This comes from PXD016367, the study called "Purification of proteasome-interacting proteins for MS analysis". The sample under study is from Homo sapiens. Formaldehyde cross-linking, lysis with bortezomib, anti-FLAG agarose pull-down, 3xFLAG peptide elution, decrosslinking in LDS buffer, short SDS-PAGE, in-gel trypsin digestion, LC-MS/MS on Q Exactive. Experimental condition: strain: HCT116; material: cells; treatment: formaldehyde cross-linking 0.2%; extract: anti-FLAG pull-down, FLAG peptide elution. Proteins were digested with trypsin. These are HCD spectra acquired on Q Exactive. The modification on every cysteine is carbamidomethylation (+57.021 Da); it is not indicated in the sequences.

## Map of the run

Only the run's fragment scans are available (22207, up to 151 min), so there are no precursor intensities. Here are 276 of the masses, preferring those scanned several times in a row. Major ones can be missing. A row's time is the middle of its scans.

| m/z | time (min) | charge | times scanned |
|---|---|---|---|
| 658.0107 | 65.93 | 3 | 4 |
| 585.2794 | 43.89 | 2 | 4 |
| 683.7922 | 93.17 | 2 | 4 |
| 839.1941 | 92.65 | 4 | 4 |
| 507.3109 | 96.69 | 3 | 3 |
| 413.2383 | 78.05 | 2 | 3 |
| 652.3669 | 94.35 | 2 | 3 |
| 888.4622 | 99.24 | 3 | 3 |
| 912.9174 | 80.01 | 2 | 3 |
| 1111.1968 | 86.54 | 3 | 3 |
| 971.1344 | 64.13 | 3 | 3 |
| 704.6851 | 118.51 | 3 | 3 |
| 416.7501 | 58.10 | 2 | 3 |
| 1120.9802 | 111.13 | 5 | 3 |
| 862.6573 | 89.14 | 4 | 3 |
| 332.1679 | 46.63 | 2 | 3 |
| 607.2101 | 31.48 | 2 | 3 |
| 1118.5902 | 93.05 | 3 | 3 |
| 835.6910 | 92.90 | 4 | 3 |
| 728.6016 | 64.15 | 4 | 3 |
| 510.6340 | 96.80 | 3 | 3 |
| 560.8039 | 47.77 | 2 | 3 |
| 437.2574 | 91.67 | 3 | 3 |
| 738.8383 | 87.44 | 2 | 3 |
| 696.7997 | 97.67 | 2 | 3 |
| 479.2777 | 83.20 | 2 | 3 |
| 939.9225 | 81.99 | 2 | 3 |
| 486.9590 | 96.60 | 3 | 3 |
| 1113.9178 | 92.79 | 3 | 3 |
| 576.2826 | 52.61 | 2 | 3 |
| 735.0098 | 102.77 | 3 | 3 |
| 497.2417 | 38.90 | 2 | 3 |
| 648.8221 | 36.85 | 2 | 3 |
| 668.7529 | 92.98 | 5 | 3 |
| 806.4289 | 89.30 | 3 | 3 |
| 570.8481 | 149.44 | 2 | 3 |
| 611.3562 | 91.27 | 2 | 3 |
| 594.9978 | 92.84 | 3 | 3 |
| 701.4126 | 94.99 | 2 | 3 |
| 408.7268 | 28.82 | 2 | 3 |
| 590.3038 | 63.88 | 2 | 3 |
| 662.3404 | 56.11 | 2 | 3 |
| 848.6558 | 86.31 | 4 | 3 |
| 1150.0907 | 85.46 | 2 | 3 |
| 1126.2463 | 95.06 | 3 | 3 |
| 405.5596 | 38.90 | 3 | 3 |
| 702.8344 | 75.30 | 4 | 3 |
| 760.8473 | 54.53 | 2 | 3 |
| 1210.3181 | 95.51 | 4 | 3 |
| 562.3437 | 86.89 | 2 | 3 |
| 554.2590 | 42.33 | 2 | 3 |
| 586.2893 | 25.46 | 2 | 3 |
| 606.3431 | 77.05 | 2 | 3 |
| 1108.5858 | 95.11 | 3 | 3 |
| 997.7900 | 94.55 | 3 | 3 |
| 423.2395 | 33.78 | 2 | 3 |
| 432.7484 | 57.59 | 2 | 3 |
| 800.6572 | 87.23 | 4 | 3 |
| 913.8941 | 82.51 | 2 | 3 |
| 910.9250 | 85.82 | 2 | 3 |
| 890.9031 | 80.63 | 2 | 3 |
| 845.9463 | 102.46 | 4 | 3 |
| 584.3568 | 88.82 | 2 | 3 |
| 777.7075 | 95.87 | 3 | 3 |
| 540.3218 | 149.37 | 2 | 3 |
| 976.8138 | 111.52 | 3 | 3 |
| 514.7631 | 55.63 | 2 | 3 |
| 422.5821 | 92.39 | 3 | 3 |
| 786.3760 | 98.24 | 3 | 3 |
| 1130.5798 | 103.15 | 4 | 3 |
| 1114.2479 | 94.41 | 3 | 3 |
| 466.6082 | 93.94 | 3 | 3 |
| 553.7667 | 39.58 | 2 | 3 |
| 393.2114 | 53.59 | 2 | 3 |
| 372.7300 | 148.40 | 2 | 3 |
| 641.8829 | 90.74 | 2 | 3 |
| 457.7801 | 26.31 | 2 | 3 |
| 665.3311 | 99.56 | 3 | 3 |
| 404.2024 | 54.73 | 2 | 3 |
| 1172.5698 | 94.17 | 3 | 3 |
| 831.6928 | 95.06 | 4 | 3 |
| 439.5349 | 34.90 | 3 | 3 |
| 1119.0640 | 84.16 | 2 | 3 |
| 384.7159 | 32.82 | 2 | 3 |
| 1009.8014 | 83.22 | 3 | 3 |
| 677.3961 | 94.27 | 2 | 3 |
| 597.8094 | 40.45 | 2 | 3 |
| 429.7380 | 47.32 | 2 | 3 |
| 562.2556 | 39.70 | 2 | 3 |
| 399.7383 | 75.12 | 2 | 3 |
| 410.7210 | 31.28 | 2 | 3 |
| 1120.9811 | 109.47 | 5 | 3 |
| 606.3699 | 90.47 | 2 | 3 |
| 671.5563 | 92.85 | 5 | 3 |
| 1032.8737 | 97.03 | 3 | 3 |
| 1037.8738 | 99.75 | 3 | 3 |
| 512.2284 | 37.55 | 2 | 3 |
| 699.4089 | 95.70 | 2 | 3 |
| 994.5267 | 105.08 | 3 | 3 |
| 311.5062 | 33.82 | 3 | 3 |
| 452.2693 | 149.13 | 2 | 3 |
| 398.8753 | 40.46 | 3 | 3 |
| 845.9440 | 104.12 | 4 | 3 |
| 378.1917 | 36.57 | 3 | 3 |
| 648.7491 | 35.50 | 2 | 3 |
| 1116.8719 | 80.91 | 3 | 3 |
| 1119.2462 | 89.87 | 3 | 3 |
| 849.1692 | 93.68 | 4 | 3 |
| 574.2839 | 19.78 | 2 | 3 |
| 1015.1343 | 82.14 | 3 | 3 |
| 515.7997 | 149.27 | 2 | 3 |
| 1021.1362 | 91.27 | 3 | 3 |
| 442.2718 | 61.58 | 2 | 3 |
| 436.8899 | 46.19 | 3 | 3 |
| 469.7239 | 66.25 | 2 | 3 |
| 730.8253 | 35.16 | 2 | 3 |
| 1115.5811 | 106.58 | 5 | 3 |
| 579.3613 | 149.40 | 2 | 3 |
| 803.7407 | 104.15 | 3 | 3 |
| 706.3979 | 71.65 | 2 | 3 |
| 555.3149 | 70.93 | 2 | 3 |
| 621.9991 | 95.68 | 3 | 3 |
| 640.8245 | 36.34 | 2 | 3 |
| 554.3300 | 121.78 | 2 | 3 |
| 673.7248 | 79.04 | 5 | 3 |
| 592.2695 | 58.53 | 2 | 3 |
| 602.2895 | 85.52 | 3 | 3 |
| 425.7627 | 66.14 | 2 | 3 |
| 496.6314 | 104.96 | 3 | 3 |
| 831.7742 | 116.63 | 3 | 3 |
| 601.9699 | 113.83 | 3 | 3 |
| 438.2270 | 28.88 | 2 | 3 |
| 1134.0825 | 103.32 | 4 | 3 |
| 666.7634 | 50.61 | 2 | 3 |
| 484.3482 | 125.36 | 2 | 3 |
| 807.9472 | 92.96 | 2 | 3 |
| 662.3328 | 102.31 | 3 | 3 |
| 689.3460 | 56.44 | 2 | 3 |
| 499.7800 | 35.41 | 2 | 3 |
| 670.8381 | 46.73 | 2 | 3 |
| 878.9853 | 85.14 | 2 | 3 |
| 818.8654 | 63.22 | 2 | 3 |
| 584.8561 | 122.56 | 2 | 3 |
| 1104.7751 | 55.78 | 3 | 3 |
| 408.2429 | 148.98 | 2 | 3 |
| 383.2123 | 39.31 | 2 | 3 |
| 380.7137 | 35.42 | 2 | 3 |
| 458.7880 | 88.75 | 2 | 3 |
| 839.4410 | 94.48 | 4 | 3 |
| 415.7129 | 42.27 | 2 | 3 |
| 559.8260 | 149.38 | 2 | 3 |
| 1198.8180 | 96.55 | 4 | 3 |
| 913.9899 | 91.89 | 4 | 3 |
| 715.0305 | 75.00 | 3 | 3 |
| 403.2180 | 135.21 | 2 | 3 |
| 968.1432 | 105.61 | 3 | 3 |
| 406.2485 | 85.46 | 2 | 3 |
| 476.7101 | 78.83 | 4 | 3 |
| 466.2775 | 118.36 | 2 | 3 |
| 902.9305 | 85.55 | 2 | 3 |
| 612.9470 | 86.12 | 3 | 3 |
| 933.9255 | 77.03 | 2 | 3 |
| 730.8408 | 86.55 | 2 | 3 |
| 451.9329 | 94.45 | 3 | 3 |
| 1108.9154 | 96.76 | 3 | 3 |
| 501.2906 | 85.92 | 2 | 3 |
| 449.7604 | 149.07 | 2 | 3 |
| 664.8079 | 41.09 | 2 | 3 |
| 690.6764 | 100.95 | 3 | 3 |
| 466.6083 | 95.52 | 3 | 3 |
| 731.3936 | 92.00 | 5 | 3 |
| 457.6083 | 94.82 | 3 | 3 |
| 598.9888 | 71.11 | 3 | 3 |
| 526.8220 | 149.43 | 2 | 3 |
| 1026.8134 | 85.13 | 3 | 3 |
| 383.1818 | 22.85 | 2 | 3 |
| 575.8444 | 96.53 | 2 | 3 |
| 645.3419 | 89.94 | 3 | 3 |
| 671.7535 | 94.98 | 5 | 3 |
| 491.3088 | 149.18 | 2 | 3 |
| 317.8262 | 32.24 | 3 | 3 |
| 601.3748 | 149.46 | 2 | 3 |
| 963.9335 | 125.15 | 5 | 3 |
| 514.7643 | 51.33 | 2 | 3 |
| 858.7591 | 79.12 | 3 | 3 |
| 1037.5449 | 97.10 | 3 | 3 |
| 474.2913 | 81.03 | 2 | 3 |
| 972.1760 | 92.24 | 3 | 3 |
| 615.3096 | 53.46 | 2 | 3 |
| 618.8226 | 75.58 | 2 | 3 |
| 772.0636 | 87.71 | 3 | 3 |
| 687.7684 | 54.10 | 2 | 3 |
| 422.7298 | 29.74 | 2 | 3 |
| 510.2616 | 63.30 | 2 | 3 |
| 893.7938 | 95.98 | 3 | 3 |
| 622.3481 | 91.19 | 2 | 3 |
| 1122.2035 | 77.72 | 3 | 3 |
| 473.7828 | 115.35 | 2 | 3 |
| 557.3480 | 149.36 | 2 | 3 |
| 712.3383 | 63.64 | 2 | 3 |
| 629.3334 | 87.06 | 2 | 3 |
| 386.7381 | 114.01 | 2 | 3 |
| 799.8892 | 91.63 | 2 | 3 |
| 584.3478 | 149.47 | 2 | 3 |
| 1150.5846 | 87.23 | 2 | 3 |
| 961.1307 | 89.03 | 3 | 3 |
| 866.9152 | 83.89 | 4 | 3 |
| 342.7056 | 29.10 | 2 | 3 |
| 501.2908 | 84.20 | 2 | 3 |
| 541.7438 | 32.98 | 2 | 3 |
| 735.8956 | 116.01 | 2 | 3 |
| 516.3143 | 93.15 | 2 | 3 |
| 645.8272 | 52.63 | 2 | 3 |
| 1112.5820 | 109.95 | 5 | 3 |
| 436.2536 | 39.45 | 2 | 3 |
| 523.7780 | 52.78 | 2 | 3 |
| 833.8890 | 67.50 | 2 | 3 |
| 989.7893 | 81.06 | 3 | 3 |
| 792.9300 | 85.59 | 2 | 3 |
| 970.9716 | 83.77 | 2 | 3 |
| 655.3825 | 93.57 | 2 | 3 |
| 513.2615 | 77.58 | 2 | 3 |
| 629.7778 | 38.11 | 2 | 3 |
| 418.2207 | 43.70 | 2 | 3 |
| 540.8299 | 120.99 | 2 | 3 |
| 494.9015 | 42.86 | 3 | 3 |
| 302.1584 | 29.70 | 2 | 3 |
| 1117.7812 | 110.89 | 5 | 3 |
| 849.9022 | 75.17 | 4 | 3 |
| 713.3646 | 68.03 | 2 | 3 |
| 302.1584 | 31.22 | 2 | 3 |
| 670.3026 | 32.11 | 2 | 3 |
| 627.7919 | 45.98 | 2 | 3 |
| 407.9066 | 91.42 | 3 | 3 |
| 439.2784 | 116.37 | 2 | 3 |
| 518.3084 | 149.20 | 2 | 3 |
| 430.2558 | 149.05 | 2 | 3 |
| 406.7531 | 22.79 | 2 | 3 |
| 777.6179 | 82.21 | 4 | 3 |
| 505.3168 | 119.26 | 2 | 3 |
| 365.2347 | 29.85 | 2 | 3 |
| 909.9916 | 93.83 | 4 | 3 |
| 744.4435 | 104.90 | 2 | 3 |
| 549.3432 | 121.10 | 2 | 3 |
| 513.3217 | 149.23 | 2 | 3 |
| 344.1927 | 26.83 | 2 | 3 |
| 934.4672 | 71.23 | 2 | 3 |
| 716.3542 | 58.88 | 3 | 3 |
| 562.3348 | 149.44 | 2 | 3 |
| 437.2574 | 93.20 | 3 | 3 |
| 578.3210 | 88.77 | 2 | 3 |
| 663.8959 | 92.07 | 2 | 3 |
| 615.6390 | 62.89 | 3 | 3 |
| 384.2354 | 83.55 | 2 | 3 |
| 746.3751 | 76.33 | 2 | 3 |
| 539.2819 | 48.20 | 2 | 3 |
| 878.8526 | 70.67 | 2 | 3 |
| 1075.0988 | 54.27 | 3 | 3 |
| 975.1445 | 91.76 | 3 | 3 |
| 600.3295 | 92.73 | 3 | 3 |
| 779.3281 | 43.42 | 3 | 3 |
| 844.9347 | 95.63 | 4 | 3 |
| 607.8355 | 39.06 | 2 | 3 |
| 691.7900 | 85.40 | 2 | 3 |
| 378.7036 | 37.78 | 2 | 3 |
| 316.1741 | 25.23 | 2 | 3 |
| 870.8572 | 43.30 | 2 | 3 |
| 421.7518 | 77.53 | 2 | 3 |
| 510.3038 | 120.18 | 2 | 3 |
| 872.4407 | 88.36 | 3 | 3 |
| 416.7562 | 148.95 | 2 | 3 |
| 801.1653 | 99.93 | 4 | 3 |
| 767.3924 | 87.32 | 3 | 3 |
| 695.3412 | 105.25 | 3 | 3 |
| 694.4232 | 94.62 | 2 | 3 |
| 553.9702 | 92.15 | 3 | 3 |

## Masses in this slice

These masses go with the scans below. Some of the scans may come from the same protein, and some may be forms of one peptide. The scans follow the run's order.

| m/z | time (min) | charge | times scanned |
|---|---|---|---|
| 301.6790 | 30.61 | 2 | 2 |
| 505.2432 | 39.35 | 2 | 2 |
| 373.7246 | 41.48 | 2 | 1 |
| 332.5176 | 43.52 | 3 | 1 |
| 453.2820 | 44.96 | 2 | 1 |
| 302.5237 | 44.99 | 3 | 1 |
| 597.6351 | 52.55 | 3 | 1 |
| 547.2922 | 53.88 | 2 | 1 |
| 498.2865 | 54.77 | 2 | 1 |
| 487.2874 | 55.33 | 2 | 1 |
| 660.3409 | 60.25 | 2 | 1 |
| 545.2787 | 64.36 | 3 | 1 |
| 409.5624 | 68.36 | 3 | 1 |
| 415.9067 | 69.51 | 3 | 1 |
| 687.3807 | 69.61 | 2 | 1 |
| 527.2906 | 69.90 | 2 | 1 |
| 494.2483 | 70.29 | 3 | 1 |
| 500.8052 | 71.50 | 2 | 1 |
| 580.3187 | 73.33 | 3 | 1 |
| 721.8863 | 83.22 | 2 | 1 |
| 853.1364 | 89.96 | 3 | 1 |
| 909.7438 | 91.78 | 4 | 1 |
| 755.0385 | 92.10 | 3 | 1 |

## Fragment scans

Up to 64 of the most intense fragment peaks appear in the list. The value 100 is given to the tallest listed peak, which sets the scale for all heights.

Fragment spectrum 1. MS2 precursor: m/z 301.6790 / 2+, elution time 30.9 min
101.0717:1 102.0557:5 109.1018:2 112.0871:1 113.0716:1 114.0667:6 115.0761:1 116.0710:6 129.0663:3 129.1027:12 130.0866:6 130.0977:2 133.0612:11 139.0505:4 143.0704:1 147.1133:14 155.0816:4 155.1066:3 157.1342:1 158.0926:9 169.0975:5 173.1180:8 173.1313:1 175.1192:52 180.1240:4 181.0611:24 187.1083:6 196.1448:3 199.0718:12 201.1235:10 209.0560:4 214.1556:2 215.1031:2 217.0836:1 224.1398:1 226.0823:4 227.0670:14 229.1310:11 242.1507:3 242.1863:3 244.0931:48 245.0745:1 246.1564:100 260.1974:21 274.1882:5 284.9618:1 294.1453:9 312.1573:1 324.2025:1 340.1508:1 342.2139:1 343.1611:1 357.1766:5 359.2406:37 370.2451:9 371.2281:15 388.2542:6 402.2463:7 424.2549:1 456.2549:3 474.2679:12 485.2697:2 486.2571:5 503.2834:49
Fragment assignments: -
Best candidate: not identified

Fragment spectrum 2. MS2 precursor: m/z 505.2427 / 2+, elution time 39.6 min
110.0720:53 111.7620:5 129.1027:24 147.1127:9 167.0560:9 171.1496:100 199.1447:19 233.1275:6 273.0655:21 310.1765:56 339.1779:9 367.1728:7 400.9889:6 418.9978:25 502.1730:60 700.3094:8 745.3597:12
Fragment assignments: -
Best candidate: none found

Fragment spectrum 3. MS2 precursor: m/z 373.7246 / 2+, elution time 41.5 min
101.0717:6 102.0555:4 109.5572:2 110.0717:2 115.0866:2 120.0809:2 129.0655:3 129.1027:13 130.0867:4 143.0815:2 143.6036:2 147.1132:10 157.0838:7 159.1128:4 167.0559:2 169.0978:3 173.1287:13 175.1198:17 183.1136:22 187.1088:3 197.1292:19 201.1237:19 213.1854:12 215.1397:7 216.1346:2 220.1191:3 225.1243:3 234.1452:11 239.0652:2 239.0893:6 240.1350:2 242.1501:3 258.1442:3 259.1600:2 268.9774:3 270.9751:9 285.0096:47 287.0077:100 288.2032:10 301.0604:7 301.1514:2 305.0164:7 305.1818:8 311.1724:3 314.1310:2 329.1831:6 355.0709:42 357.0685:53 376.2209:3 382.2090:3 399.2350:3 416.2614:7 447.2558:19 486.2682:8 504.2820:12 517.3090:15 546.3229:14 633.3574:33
Fragment assignments:
y1: 147.1132
y2: 234.1452
y3: 305.1818
y4: 376.2209
y5: 447.2558
y6: 546.3229
y7: 633.3574
b2: 201.1237
y1-H2O: 129.1027
y1-NH3: 130.0867
y2-H2O: 216.1346
b2-H2O: 183.1136
a2: 173.1287
internal SVA-H2O: 240.1350
internal VAA: 242.1501
internal SVA: 258.1442
internal AAAS: 301.1514
internal SVAA: 329.1831
Best candidate: ISVAAASK
Match confidence: near certain, 99%
Protein: Proteasome subunit beta type-5 (PSMB5, P28074)

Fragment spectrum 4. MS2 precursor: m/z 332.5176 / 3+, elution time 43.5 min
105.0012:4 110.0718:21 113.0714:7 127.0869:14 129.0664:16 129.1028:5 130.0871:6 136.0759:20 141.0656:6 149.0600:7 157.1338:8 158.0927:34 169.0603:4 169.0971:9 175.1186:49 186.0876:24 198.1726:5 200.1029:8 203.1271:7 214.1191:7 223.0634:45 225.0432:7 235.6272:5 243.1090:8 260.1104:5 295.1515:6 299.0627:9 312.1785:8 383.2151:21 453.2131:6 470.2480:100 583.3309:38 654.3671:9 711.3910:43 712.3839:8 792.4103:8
Fragment assignments:
y1: 175.1186
y2: 312.1785
y3: 383.2151
y4: 470.2480
y4++: 235.6272
y5: 583.3309
y6: 654.3671
y7: 711.3910
b2: 214.1191
y1-NH3: 158.0927
y2-NH3: 295.1515
internal AG: 129.0664
internal NA: 186.0876
internal AGA: 200.1029
internal NAG: 243.1090
Imm-H: 110.0718
Best candidate: VNAGALSAHR
Match confidence: near certain, 99%
Protein: Actin-related protein 6 (ACTR6, Q9GZN1)

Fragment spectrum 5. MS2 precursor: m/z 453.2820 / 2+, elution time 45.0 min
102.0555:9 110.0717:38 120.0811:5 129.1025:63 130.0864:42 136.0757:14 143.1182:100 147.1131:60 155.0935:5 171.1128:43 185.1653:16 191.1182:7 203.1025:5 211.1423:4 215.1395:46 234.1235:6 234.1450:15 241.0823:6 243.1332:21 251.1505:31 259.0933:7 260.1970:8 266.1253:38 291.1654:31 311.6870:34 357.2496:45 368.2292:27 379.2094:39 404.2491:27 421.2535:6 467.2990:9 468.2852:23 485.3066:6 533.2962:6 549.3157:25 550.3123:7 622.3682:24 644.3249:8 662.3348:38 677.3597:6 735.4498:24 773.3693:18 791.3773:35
Fragment assignments:
y1: 147.1131
y2: 260.1970
y3: 357.2496
y4: 485.3066
y5: 622.3682
y5++: 311.6870
y6: 735.4498
y6++: 368.2292
b2: 171.1128
b4: 421.2535
b5: 549.3157
y1-H2O: 129.1025
y1-NH3: 130.0864
y4-H2O: 467.2990
y4-NH3: 468.2852
a2: 143.1182
internal PL: 211.1423
internal LH: 251.1505
internal HQ: 266.1253
internal LHQ: 379.2094
Imm-H: 110.0717
Best candidate: AVLHQPLK
Match confidence: near certain, 99%
Protein: Protein transport protein Sec24D (SEC24D, O94855)

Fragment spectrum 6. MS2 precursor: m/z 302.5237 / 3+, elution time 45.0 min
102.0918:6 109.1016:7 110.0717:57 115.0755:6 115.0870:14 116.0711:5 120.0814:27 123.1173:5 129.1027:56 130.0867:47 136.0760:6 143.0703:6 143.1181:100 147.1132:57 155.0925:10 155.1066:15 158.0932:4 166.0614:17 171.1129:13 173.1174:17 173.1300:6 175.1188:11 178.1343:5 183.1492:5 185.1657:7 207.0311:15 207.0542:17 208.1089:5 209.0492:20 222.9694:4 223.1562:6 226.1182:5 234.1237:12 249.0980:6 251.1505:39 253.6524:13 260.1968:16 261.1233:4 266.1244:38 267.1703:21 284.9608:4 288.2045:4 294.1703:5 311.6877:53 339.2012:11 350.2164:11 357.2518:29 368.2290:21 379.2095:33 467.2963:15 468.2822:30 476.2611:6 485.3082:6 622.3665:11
Same neutral mass as scan 5, at another charge and at about the same time. The peaks in common include scan 5's b2, y1, y2, y3, y4, y5, y5++ and y6++.
Fragment assignments:
y1: 147.1132
y2: 260.1968
y3: 357.2518
y4: 485.3082
y5: 622.3665
y5++: 311.6877
y6++: 368.2290
b2: 171.1129
y1-H2O: 129.1027
y1-NH3: 130.0867
y4-H2O: 467.2963
y4-NH3: 468.2822
a2: 143.1181
internal LH-CO: 223.1562
internal QP: 226.1182
internal LH: 251.1505
internal HQ: 266.1244
internal QPL: 339.2012
internal VLH: 350.2164
internal LHQ: 379.2095
internal LHQP: 476.2611
Imm-H: 110.0717
Best candidate: AVLHQPLK
Match confidence: near certain, 99%
Protein: Protein transport protein Sec24D (SEC24D, O94855)

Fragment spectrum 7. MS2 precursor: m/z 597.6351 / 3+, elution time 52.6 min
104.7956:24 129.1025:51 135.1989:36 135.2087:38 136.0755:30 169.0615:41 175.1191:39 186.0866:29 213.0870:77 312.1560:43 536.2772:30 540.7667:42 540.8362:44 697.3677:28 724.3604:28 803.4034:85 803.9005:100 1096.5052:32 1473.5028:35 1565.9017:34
Fragment assignments:
y1: 175.1191
y5: 724.3604
y11++: 697.3677
y13++: 803.4034
b2: 186.0866
b2-NH3: 169.0615
internal PDV: 312.1560
Imm-Y: 136.0755
y13++ iso1: 803.9005
Best candidate: GQPDVVVKEDEEYKR
Match confidence: very likely, 90%
Protein: Acetyl-CoA acetyltransferase, mitochondrial (ACAT1, P24752)

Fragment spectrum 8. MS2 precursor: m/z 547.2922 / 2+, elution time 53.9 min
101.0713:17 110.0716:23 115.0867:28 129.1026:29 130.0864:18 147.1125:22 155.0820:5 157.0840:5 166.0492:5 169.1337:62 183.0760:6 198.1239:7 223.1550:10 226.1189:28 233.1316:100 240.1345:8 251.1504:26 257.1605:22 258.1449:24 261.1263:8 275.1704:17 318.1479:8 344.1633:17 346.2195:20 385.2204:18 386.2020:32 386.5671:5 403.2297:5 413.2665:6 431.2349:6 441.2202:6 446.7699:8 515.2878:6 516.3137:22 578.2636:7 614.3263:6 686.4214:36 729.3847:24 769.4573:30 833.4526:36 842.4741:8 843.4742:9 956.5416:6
Fragment assignments:
y1: 147.1125
y2: 275.1704
y3: 403.2297
y4: 516.3137
y6: 686.4214
y7: 833.4526
b2: 261.1263
b5: 578.2636
y1-H2O: 129.1026
y1-NH3: 130.0864
y2-H2O: 257.1605
y2-NH3: 258.1449
y3-H2O: 385.2204
y3-NH3: 386.2020
y7-CH4SO: 769.4573
b3-CH4SO: 344.1633
a2: 233.1316
prec-CH4SO++: 515.2878
internal IM(+15.99)G: 318.1479
internal IM(+15.99)GI: 431.2349
Imm-Q: 101.0713
Best candidate: M(+15.99)IM(+15.99)GIIQQK
Match confidence: near certain, 99%
Protein: Protein transport protein Sec24D (SEC24D, O94855)

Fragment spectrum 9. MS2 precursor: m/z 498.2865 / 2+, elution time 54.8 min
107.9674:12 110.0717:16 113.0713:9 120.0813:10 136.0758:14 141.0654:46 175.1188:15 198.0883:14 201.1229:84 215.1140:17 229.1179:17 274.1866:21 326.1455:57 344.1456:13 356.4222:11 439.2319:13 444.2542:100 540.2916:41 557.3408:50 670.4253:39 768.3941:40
Fragment assignments:
y1: 175.1188
y4: 444.2542
y5: 557.3408
y6: 670.4253
b2: 141.0654
b3: 198.0883
b4: 326.1455
b5: 439.2319
a2: 113.0713
Best candidate: (+26.02)-GGGQIIPTAR
Match confidence: very likely, 90%
Protein: Elongation factor 2 (EEF2, P13639) (or a close relative)

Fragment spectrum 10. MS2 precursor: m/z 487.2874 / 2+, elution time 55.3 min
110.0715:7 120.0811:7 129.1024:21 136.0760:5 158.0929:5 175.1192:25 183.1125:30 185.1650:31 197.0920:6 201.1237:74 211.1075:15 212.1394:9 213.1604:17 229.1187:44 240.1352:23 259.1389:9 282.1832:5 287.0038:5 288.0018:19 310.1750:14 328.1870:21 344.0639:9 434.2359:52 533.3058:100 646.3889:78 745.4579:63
Fragment assignments:
y1: 175.1192
y4: 434.2359
y5: 533.3058
y6: 646.3889
y7: 745.4579
b2: 229.1187
b3: 328.1870
y1-NH3: 158.0929
y2-NH3: 259.1389
b2-H2O: 211.1075
b3-H2O: 310.1750
a2: 201.1237
internal VI-CO: 185.1650
internal VI: 213.1604
Best candidate: EVVIVSATR
Match confidence: near certain, 99%
Protein: Acetyl-CoA acetyltransferase, mitochondrial (ACAT1, P24752)

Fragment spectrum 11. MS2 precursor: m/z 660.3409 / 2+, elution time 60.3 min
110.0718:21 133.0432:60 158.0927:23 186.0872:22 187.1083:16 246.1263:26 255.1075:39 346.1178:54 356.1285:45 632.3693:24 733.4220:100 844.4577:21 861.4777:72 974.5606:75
Fragment assignments:
y6: 632.3693
y7: 733.4220
y8: 861.4777
y9: 974.5606
b2: 186.0872
b3: 346.1178
y8-NH3: 844.4577
a2: 158.0927
Imm-C(cam): 133.0432
Best candidate: NACLQTSSLAVR
Match confidence: very likely, 90%
Protein: SCY1-like protein 2 (SCYL2, Q6P3W7)

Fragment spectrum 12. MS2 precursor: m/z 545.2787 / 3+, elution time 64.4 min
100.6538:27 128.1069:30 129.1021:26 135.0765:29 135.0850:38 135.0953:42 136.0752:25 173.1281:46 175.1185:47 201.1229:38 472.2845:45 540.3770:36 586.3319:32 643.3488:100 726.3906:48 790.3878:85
Fragment assignments:
y1: 175.1185
y4: 472.2845
y5: 586.3319
y6: 643.3488
y7: 790.3878
b2: 201.1229
y7-CH4SO: 726.3906
a2: 173.1281
Best candidate: VTADVTSAVM(+15.99)GNPVTR
Match confidence: very likely, 90%
Protein: SCY1-like protein 2 (SCYL2, Q6P3W7)

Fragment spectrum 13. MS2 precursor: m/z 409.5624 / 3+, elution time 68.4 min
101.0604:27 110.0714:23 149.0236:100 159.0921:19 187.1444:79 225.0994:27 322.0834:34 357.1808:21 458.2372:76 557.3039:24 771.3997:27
Fragment assignments:
y4: 458.2372
y5: 557.3039
y7: 771.3997
a2: 187.1444
internal SH: 225.0994
Imm-H: 110.0714
Best candidate: ITLQDVVSHSK
Match confidence: very likely, 85%
Protein: Ras GTPase-activating-like protein IQGAP1 (IQGAP1, P46940)

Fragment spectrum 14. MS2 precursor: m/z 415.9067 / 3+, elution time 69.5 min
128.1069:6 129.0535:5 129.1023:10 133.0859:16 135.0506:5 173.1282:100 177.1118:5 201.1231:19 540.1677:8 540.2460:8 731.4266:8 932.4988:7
Fragment assignments:
y6: 731.4266
y8: 932.4988
b2: 201.1231
y1-H2O: 129.1023
a2: 173.1282
Best candidate: SLLSNLDEVKK
Match confidence: very likely, 85%
Protein: Programmed cell death 6-interacting protein (PDCD6IP, Q8WUM4)

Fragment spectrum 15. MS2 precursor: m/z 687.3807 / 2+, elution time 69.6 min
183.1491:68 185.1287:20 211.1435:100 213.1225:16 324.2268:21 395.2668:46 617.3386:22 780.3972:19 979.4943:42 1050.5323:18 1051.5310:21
Fragment assignments:
y6: 617.3386
y7: 780.3972
y9: 979.4943
y10: 1050.5323
b2: 211.1435
b3: 324.2268
b4: 395.2668
a2: 183.1491
internal IA: 185.1287
y10 iso1: 1051.5310
Best candidate: (+26.02)-ALIAAQYSGAQVR
Match confidence: toss-up, 40%
Protein: Elongation factor 1-gamma (EEF1G, P26641), if the peptide is right

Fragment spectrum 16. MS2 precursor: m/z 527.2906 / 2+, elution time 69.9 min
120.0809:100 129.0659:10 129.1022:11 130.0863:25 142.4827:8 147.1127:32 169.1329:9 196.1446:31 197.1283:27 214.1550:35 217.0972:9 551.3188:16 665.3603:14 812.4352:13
Fragment assignments:
y1: 147.1127
y5: 551.3188
y6: 665.3603
y7: 812.4352
y1-H2O: 129.1022
y1-NH3: 130.0863
a2: 214.1550
Imm-F: 120.0809
Best candidate: QIFNGTFVK
Match confidence: very likely, 95%
Protein: Large ribosomal subunit protein uL30 (RPL7, P18124)

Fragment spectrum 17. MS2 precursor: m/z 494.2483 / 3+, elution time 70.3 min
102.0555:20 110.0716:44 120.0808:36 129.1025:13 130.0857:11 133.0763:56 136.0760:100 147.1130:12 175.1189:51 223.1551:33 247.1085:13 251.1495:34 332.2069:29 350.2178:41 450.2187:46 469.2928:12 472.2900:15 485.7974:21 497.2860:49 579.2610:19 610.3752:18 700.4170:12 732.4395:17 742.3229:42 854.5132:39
Fragment assignments:
y1: 147.1130
y4: 450.2187
y5: 579.2610
y6: 742.3229
b2: 251.1495
b3: 350.2178
b4: 497.2860
b5: 610.3752
y1-H2O: 129.1025
y1-NH3: 130.0857
b3-H2O: 332.2069
a2: 223.1551
a4: 469.2928
Imm-E: 102.0555
Imm-H: 110.0716
Imm-F: 120.0808
Imm-Y: 136.0760
Best candidate: HIVFLEYESSEK
Match confidence: near certain, 99%
Protein: Phosphatidylinositol-3,5-bisphosphate 3-phosphatase MTMR14 (MTMR14, Q8NCE2)

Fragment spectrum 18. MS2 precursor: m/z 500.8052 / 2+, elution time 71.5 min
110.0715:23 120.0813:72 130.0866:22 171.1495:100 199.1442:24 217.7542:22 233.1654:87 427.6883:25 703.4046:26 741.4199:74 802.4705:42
Fragment assignments:
y7: 703.4046
y8: 802.4705
b2: 199.1442
b8: 741.4199
y1-NH3: 130.0866
a2: 171.1495
Best candidate: VVVDALSGLK
Match confidence: likely, 80%
Protein: Creatine kinase U-type, mitochondrial (CKMT1A, P12532), if the peptide is right

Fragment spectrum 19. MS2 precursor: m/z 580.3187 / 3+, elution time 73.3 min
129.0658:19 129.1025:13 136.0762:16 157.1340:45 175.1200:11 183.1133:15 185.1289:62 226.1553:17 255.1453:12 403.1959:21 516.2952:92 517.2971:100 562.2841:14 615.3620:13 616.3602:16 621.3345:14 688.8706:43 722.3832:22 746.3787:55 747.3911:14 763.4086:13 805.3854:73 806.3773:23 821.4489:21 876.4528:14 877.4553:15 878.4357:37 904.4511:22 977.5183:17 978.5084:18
Fragment assignments: -
Best candidate: unassigned

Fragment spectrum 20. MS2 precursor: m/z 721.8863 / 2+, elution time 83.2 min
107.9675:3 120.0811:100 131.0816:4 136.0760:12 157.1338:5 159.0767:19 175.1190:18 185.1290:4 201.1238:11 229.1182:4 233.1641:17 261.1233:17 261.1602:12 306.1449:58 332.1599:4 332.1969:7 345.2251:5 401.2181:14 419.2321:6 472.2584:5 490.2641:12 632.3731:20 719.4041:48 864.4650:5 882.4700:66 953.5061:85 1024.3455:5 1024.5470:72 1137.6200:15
Fragment assignments:
y1: 175.1190
y3: 345.2251
y6: 632.3731
y7: 719.4041
y8: 882.4700
y9: 953.5061
y10: 1024.5470
y11: 1137.6200
b2: 159.0767
b3: 306.1449
b4: 419.2321
b5: 490.2641
y8-H2O: 864.4650
b4-H2O: 401.2181
b5-H2O: 472.2584
a2: 131.0816
internal LA-CO: 157.1338
internal LA: 185.1290
internal TV: 201.1238
internal FL-CO: 233.1641
internal FL: 261.1602
internal AFL: 332.1969
Imm-F: 120.0811
Imm-Y: 136.0760
Best candidate: SAFLAAYSSTVGLR
Match confidence: near certain, 99%
Protein: Phosphatidylinositol-3,5-bisphosphate 3-phosphatase MTMR14 (MTMR14, Q8NCE2)

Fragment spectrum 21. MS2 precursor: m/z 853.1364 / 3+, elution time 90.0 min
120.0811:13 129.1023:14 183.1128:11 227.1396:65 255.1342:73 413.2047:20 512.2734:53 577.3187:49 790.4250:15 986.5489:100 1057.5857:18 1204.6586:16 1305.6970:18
Fragment assignments:
y5: 577.3187
y7: 790.4250
y9: 986.5489
y10: 1057.5857
y11: 1204.6586
y12: 1305.6970
b2: 255.1342
b4: 413.2047
b5: 512.2734
y1-H2O: 129.1023
a2: 227.1396
Imm-F: 120.0811
Best candidate: (+26.02)-VETGVLKPGM(+15.99)VVTFAPVNVTTEVK
Match confidence: long shot, 30%
Other candidates: (+26.02)-VETGVLKP(+15.99)GMVVTFAPVNVTTEVK [long shot, 10%]
These differ only in where the modification sits.
Protein: Elongation factor 1-alpha 1 (EEF1A1, P68104) (or a close relative), if the peptide is right

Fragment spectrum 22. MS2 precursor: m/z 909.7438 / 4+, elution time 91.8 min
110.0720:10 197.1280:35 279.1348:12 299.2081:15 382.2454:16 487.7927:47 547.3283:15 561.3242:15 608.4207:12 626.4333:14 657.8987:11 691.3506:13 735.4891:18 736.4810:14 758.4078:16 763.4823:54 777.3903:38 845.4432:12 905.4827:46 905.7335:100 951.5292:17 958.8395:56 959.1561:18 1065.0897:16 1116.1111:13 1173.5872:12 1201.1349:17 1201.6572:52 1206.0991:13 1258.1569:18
Fragment assignments: -
Best candidate: no confident match

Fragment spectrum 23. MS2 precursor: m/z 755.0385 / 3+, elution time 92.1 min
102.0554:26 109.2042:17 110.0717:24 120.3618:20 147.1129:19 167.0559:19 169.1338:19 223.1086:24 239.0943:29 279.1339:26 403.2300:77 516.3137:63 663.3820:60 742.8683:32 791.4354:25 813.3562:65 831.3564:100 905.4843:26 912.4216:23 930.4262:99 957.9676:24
Fragment assignments: -
Best candidate: not identified

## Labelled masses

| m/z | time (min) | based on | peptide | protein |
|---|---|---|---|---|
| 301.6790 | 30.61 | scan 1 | unassigned | - |
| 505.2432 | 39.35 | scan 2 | unassigned | - |
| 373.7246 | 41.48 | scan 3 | ISVAAASK | PSMB5 |
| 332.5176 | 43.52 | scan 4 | VNAGALSAHR | ACTR6 |
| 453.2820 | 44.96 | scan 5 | AVLHQPLK | SEC24D |
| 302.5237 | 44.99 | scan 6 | AVLHQPLK | SEC24D |
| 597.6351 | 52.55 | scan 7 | GQPDVVVKEDEEYKR | ACAT1 |
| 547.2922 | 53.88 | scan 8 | M(+15.99)IM(+15.99)GIIQQK | SEC24D |
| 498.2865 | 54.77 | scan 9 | (+26.02)-GGGQIIPTAR | EEF2 (or a close relative) |
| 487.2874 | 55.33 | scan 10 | EVVIVSATR | ACAT1 |
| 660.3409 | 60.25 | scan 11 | NACLQTSSLAVR | SCYL2 |
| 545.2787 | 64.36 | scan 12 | VTADVTSAVM(+15.99)GNPVTR | SCYL2 |
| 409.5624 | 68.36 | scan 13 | ITLQDVVSHSK | IQGAP1 |
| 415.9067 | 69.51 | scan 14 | SLLSNLDEVKK | PDCD6IP |
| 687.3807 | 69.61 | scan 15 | (+26.02)-ALIAAQYSGAQVR (only a guess) | EEF1G, if the peptide is right |
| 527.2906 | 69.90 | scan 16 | QIFNGTFVK | RPL7 |
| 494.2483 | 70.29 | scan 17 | HIVFLEYESSEK | MTMR14 |
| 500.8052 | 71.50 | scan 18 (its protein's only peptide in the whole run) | VVVDALSGLK (uncertain) | CKMT1A, if the peptide is right (rests on one peptide) |
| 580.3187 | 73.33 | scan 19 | unassigned | - |
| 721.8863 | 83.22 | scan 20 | SAFLAAYSSTVGLR | MTMR14 |
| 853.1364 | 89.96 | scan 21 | (+26.02)-VETGVLKPGM(+15.99)VVTFAPVNVTTEVK (only a guess) | EEF1A1 (or a close relative), if the peptide is right |
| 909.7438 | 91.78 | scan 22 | unassigned | - |
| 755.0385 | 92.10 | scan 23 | unassigned | - |

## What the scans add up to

- Scans 5, 6 and 8: 2 peptides of Protein transport protein Sec24D (SEC24D, O94855). These scans cover residues 796-803 and 972-980 of its 1032 residues.
- Scans 7 and 10: 2 peptides of Acetyl-CoA acetyltransferase, mitochondrial (ACAT1, P24752). These scans cover residues 41-49 and 244-258 of its 427 residues.
- Scans 11 and 12: 2 peptides of SCY1-like protein 2 (SCYL2, Q6P3W7). These scans cover residues 15-30 and 494-505 of its 929 residues.
- Scans 17 and 20: 2 peptides of Phosphatidylinositol-3,5-bisphosphate 3-phosphatase MTMR14 (MTMR14, Q8NCE2). These scans cover residues 88-99 and 606-619 of its 650 residues.